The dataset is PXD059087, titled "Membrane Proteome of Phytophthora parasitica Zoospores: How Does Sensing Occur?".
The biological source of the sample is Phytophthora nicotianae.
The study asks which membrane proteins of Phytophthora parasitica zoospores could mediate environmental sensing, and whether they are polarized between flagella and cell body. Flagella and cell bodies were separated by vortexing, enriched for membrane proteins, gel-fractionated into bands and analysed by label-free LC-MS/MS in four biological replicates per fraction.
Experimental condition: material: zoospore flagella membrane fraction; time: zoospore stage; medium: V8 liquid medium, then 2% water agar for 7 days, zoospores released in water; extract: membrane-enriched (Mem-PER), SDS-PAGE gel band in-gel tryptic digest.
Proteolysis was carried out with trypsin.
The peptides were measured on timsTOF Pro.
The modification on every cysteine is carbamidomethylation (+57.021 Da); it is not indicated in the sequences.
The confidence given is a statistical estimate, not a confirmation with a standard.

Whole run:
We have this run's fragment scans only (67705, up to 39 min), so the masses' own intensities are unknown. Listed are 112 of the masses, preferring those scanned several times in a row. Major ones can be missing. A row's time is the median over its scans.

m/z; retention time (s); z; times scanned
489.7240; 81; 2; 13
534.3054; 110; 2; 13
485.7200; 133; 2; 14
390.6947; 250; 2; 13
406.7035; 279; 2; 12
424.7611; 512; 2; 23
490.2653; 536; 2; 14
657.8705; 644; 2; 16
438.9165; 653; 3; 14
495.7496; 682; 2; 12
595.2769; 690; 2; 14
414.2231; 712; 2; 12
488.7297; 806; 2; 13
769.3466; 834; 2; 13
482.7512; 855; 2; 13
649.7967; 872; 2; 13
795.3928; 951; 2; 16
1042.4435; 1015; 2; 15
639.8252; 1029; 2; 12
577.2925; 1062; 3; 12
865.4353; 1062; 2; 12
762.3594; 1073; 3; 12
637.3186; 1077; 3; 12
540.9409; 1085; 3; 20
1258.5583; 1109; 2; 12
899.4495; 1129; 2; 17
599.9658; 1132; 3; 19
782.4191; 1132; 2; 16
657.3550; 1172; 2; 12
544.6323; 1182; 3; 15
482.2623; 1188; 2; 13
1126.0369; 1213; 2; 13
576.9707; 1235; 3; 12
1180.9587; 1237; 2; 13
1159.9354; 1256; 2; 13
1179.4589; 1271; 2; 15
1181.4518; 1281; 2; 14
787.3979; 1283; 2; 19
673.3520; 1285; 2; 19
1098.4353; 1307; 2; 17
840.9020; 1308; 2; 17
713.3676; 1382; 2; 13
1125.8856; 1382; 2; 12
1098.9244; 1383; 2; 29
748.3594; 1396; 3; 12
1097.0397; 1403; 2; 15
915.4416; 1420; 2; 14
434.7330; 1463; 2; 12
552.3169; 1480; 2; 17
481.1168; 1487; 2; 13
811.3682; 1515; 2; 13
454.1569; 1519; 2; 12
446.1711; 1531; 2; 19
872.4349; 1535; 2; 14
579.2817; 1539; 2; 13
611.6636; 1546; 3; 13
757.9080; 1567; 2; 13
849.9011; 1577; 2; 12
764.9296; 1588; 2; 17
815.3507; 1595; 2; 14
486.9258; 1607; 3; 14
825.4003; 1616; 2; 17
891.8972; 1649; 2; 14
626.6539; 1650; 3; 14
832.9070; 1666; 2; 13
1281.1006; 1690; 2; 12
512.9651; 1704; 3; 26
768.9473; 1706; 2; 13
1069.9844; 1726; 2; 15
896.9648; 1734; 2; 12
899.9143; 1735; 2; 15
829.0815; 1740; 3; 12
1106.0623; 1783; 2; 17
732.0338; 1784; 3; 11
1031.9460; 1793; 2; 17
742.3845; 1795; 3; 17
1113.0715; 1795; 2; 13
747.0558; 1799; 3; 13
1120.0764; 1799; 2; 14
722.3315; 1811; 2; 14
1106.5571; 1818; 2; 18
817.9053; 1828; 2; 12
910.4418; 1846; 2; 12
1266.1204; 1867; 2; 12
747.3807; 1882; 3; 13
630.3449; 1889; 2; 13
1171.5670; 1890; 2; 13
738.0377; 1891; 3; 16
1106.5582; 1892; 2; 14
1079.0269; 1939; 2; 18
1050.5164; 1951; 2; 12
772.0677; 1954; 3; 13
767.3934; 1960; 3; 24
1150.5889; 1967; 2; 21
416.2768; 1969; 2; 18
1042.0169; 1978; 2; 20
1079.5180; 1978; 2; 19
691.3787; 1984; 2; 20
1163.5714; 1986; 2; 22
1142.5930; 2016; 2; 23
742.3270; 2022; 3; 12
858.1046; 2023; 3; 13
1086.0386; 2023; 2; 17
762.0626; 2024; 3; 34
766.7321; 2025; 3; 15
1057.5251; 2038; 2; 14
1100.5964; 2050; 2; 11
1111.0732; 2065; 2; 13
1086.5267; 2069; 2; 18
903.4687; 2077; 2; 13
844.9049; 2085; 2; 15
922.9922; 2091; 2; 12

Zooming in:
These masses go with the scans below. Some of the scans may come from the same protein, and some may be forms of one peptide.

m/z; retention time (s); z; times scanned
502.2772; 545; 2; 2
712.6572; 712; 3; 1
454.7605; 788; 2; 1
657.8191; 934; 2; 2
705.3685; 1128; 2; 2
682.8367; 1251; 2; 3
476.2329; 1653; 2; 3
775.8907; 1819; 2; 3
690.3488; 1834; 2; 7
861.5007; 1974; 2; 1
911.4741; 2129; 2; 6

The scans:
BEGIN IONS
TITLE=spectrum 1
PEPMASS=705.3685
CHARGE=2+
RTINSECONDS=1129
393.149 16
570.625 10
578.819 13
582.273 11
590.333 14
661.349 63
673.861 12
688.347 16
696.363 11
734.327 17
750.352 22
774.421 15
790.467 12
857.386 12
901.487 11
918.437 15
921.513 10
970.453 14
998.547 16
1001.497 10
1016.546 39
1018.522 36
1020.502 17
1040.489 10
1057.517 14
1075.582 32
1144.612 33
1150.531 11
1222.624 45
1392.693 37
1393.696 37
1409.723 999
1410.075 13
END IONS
Labelled peaks: 1409.723 parent, 1016.546 y9, 1144.612 y10, 734.327 b6, 998.547 y9-H2O, 918.437 b8, 696.363 parent-H2O++, 901.487 y8-H2O, 1150.531 b10, 1001.497 b9-H2O
Best candidate: HQQPENLATMLK (0.90)

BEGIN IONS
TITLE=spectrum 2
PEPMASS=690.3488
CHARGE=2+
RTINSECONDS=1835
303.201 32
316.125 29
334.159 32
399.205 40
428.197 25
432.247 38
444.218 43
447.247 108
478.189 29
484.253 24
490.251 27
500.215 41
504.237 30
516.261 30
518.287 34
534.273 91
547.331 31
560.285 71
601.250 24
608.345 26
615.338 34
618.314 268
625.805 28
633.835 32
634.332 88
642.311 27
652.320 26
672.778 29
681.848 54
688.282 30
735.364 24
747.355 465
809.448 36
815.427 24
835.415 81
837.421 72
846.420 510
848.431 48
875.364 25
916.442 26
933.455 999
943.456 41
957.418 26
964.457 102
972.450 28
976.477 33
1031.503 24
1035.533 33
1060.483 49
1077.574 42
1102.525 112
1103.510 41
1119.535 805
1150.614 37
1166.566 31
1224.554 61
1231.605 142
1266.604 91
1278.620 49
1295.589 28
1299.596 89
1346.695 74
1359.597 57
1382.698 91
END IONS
Labelled peaks: 933.455 y9, 1119.535 y10, 846.420 y8, 747.355 y7, 618.314 y6, 1266.604 y11, 534.273 b4, 432.247 y4, 303.201 y3, 334.159 internal FW, 516.261 b4-H2O
Best candidate: LFWSVEGEEGVK (0.99)

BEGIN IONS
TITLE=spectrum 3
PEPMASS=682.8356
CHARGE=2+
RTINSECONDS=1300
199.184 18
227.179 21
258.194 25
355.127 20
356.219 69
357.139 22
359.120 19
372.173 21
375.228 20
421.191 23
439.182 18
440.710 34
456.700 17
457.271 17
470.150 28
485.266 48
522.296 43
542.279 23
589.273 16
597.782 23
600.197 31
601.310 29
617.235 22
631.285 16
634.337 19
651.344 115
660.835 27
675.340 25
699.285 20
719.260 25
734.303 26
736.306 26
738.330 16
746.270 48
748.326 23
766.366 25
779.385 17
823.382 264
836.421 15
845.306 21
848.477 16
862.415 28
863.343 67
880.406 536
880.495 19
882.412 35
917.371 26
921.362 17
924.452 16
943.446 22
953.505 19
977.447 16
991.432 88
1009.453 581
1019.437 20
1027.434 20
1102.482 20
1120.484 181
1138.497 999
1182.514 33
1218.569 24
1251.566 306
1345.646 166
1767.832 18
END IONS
Labelled peaks: 1138.497 y10, 1009.453 y9, 880.406 y8, 1251.566 y11, 823.382 y7, 1120.484 y10-H2O, 651.344 y5, 991.432 y9-H2O, 356.219 b3, 485.266 b4, 522.296 y4, 440.710 y8++, 862.415 y8-H2O, 766.366 y6, 1218.569 b11, 542.279 b5, 227.179 b2, 375.228 y3, 359.120 internal EGGD, 199.184 a2, 457.271 a4
Best candidate: ILEEGGDEFVEK (0.99)

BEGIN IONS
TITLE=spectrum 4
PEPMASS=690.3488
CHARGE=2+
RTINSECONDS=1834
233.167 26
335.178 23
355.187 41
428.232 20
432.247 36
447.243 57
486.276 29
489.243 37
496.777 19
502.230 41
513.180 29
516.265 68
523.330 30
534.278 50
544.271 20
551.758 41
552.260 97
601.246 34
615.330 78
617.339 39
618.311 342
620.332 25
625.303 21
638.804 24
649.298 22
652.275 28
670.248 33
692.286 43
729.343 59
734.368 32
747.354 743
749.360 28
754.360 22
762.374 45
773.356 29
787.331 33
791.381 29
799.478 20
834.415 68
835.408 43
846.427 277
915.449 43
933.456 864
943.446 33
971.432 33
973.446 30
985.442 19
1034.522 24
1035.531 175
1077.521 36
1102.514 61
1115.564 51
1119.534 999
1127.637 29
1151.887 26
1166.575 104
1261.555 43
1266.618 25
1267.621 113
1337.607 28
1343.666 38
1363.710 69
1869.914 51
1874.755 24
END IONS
The same precursor as scan 2 and at about the same time. Recurring here: that scan's b4, y4, y6, y7, y8, y9, y10 and y11.
Labelled peaks: 1119.534 y10, 933.456 y9, 747.354 y7, 618.311 y6, 846.427 y8, 615.330 b5-H2O, 516.265 b4-H2O, 1102.514 y10-NH3, 729.343 y7-H2O, 447.243 b3, 534.278 b4, 762.374 b6, 915.449 y9-H2O, 502.230 internal WSVE, 551.758 y10-NH3++, 432.247 y4, 233.167 a2, 1266.618 y11, 544.271 y5-NH3
Best candidate: LFWSVEGEEGVK (0.99)

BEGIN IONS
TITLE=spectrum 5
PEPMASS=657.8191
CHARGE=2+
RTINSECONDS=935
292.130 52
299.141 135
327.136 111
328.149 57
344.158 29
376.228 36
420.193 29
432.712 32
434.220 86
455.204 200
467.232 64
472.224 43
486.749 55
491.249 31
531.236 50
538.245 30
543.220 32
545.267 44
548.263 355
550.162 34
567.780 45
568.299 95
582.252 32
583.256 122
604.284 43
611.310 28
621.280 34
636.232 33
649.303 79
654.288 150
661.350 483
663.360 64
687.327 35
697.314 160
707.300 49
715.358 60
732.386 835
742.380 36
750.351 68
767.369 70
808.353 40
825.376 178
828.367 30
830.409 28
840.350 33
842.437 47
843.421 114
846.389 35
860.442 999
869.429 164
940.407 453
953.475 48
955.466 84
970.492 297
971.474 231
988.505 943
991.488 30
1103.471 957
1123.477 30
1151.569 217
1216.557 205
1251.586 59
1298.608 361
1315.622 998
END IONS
Labelled peaks: 860.442 y7, 988.505 y8, 732.386 y6, 661.350 y5, 548.263 y4, 971.474 y8-NH3, 1151.569 y9, 654.288 b5, 299.141 a2, 583.256 b4, 843.421 y7-NH3, 327.136 b2, 434.220 y3, 649.303 parent-NH3++, 767.369 b6, 750.351 b6-NH3, 715.358 y6-NH3, 292.130 internal YQ, 531.236 y4-NH3, 567.780 y9-NH3++, 420.193 internal YQQ
Best candidate: YYQQALNCVR (0.99)

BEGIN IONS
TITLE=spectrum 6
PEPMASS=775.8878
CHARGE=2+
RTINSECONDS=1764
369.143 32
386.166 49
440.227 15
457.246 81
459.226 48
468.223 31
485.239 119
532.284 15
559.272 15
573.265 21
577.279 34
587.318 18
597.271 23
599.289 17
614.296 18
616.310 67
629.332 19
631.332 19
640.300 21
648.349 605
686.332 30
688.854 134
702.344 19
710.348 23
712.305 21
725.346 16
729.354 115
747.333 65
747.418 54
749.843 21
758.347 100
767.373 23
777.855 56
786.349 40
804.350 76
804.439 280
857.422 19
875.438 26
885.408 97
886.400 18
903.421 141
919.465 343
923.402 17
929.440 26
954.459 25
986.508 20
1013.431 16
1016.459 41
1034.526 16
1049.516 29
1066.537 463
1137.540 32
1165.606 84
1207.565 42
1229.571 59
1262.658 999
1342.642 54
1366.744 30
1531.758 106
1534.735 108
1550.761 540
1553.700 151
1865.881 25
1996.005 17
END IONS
Labelled peaks: 1262.658 y11, 648.349 y5, 1550.761 parent, 1066.537 y9, 919.465 y8, 804.439 y7, 903.421 b9, 688.854 y12++, 485.239 b5, 885.408 b9-H2O, 1165.606 y10, 804.350 b8, 747.333 b7, 747.418 y6, 386.166 b4, 459.226 internal PVFD, 786.349 b8-H2O, 369.143 b4-NH3, 1049.516 y9-NH3, 767.373 parent-NH3++, 614.296 b6-H2O, 886.400 b9-NH3
Best candidate: SSNPVFDGVPNVYR (0.99)

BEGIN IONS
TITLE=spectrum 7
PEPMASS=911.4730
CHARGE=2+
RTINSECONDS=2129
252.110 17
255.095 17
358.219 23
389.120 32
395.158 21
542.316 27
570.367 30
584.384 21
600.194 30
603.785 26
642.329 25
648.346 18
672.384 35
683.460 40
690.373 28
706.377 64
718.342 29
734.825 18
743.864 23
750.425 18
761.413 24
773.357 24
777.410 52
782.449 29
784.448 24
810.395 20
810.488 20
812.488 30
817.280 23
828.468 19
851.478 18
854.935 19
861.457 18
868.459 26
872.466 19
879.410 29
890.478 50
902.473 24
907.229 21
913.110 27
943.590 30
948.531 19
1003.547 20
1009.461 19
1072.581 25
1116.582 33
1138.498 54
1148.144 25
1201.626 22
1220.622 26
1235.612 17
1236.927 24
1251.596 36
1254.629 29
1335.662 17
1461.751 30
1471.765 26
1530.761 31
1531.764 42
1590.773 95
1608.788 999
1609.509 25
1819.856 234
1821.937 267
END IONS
Labelled peaks: 1608.788 y14, 1590.773 y14-H2O, 1138.498 y10, 683.460 b6, 1251.596 y11, 812.488 b7, 570.367 b5, 902.473 parent-NH3++, 1009.461 y9
Best candidate: LVPFILEEGGDEFVEK via the M+1 peak (0.40)

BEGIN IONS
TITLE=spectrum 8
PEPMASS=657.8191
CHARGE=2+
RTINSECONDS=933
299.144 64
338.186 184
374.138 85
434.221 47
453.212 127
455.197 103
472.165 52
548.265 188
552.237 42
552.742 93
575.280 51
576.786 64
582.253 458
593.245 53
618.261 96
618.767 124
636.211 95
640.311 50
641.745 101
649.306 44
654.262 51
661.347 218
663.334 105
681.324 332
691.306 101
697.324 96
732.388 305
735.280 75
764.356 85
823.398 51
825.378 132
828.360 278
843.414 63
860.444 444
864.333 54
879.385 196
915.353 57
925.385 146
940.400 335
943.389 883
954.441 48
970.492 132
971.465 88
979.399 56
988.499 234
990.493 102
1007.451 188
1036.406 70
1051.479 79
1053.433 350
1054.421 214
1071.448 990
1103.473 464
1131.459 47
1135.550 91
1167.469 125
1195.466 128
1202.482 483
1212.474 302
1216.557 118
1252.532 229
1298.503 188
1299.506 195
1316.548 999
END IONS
The same precursor as scan 5 and at about the same time. Recurring here: scan 5's y3, y4, y5, y6, y7 and y8.
Labelled peaks: 860.444 y7, 732.388 y6, 988.499 y8, 661.347 y5, 548.265 y4, 455.197 b3, 971.465 y8-NH3, 299.144 a2, 843.414 y7-NH3, 434.221 y3, 649.306 parent-NH3++
Best candidate: YYQQALNCVR (0.90)
Probably co-isolated: NMQDM[+15.9949]VEDYR, charge 2, m/z 658.77; its peaks: 338.186 y2, 453.212 y3, 582.253 y4, 681.324 y5, 735.280 b6, 828.360 y6, 864.333 b7, 943.389 y7, 1071.448 y8, 1202.482 y9

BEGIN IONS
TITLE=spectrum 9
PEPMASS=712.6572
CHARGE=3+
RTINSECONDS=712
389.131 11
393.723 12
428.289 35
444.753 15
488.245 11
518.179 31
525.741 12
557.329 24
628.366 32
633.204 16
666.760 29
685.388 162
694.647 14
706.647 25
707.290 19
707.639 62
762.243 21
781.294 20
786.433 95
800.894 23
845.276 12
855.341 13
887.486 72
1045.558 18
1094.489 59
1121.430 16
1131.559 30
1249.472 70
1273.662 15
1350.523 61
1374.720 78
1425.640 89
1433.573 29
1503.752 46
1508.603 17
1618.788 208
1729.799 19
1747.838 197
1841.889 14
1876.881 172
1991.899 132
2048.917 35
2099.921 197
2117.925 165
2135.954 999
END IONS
Labelled peaks: 2135.954 parent, 1618.788 y15, 1747.838 y16, 1876.881 y17, 685.388 y7, 1991.899 y18, 786.433 y8, 1374.720 y13, 887.486 y9, 1249.472 b11, 1350.523 b12, 1503.752 y14, 2048.917 y19, 428.289 y4, 628.366 y6, 518.179 b5, 1131.559 y11, 666.760 b12-H2O++, 1433.573 b13-H2O, 706.647 parent-H2O+++, 557.329 y5, 800.894 y15-H2O++, 762.243 b7, 1729.799 y16-H2O, 1508.603 b14, 633.204 b6, 1273.662 y12, 393.723 y8++, 845.276 b8-H2O, 389.131 b4
Best candidate: SGDEEDETK[+14.0157]DETTGAEPLAK (0.80); else SGDEEDETKDE[+14.0157]TTGAEPLAK (0.05)

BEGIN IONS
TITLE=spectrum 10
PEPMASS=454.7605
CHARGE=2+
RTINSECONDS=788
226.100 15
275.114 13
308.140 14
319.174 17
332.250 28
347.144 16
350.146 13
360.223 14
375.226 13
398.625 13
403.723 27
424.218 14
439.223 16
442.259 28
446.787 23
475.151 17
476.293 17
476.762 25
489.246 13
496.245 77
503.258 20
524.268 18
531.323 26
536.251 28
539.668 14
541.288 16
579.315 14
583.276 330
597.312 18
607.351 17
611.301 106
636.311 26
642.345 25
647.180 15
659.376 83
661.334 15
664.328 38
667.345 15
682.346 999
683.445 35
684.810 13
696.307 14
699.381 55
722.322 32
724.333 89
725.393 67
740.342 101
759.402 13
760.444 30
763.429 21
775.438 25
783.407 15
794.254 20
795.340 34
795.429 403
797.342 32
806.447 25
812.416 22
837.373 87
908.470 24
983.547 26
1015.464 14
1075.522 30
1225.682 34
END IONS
Labelled peaks: 682.346 y6, 795.429 y7, 583.276 y5, 496.245 y4, 664.328 y6-H2O, 439.223 y3
Best candidate: IIVSGYEK (0.95)

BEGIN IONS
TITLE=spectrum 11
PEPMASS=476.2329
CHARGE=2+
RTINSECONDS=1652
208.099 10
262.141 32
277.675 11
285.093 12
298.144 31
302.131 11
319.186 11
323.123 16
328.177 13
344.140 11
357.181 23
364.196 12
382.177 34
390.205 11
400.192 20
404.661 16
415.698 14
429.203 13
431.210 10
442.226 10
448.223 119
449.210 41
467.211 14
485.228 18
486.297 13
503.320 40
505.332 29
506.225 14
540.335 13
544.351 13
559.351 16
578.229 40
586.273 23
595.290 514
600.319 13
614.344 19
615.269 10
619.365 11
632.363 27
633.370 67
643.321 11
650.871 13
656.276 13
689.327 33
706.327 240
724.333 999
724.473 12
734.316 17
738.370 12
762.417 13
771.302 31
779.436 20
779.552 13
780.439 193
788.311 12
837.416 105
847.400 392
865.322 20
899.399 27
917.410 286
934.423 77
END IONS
Labelled peaks: 724.333 y5, 595.290 y4, 706.327 y5-H2O, 448.223 y3, 837.416 y6, 578.229 internal EFWD, 262.141 y2, 298.144 y4++, 357.181 b3, 390.205 internal LEF
Best candidate: NLEFWDK (0.98)

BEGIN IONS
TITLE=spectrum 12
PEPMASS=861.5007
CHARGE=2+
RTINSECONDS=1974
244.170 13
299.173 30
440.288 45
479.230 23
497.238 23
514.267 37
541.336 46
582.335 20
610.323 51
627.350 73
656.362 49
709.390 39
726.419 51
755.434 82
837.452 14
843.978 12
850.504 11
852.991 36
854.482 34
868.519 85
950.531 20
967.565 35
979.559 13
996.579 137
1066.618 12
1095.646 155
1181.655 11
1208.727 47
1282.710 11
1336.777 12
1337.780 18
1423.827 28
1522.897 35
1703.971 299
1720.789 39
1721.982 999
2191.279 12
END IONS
Labelled peaks: 1721.982 parent, 1095.646 y10, 996.579 y9, 868.519 y8, 755.434 y7, 627.350 b6, 726.419 b7, 610.323 b6-NH3, 656.362 y6, 1208.727 y11, 541.336 y5, 440.288 y4, 709.390 b7-NH3, 514.267 b5, 852.991 parent-NH3++, 1522.897 y14, 967.565 b9, 854.482 b8, 299.173 b3, 1423.827 y13, 497.238 b5-NH3, 950.531 b9-NH3, 1337.780 y12 13C, 837.452 b8-NH3, 244.170 y2, 979.559 y9-NH3, 1336.777 y12, 1066.618 b10, 1282.710 b12, 850.504 y8-H2O, 1181.655 b11
Best candidate: QAVSQIVQIVDTPVPK (0.99)

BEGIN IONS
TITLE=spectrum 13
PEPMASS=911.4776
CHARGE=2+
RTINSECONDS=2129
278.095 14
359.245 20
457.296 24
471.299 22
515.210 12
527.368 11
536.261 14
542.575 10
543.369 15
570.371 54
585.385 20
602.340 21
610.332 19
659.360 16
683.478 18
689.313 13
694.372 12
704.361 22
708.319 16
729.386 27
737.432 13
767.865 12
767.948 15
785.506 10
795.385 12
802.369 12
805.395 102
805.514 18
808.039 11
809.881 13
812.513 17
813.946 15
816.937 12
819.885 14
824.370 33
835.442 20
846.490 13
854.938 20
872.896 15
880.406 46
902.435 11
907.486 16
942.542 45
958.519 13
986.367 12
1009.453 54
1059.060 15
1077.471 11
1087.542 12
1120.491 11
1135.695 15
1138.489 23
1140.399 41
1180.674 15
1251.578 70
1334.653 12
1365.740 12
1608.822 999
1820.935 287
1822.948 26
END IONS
Labelled peaks: 1820.935 parent, 1251.578 y11, 570.371 b5, 1009.453 y9, 880.406 y8, 1138.489 y10, 1120.491 y10-H2O
Best candidate: LVPFILEEGGDEFVEK via the M+1 peak (0.90)

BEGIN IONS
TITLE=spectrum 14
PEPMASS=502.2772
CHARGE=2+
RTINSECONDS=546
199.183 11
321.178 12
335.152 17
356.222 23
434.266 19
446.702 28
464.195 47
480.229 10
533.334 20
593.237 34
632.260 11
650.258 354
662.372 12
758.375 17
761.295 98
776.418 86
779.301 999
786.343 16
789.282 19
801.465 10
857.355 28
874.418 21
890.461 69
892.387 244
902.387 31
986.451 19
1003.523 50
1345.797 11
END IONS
Labelled peaks: 776.418 y7, 890.461 y8, 533.334 y5, 434.266 y4, 662.372 y6, 321.178 y3
Best candidate: LNNEVISSK (0.90)
Probably co-isolated: LLEGEECR, charge 2, m/z 503.24; its peaks: 335.152 y2, 356.222 b3, 464.195 y3, 593.237 y4, 650.258 y5, 779.301 y6, 892.387 y7

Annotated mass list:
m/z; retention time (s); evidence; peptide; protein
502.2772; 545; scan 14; LNNEVISSK; Crooked neck protein 1 (W2M6S9)
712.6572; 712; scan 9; SGDEEDETK[+14.0157]DETTGAEPLAK (site uncertain); Crooked neck protein 1 (W2M6S9)
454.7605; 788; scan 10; IIVSGYEK; Crooked neck protein 1 (W2M6S9)
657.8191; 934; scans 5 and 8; YYQQALNCVR; Crooked neck protein 1 (W2M6S9)
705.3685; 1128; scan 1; HQQPENLATMLK; Crooked neck protein 1 (W2M6S9)
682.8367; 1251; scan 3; ILEEGGDEFVEK; Crooked neck protein 1 (W2M6S9)
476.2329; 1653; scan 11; NLEFWDK; Crooked neck protein 1 (W2M6S9)
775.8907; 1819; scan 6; SSNPVFDGVPNVYR; Crooked neck protein 1 (W2M6S9)
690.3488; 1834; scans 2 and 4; LFWSVEGEEGVK; Crooked neck protein 1 (W2M6S9)
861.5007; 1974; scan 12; QAVSQIVQIVDTPVPK; Crooked neck protein 1 (W2M6S9)
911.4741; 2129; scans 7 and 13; LVPFILEEGGDEFVEK via the M+1 peak; Crooked neck protein 1 (W2M6S9)

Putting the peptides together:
- Scans 1, 2, 3, 4, 5, 6, 8, 9, 10, 11, 12, 13 and 14: 11 peptides of Crooked neck protein 1 (AM587_10009570, W2M6S9). These scans cover residues 17-32, 57-94, 99-146, 342-355 and 500-507 of its 740 residues. Scan 7 may belong here too.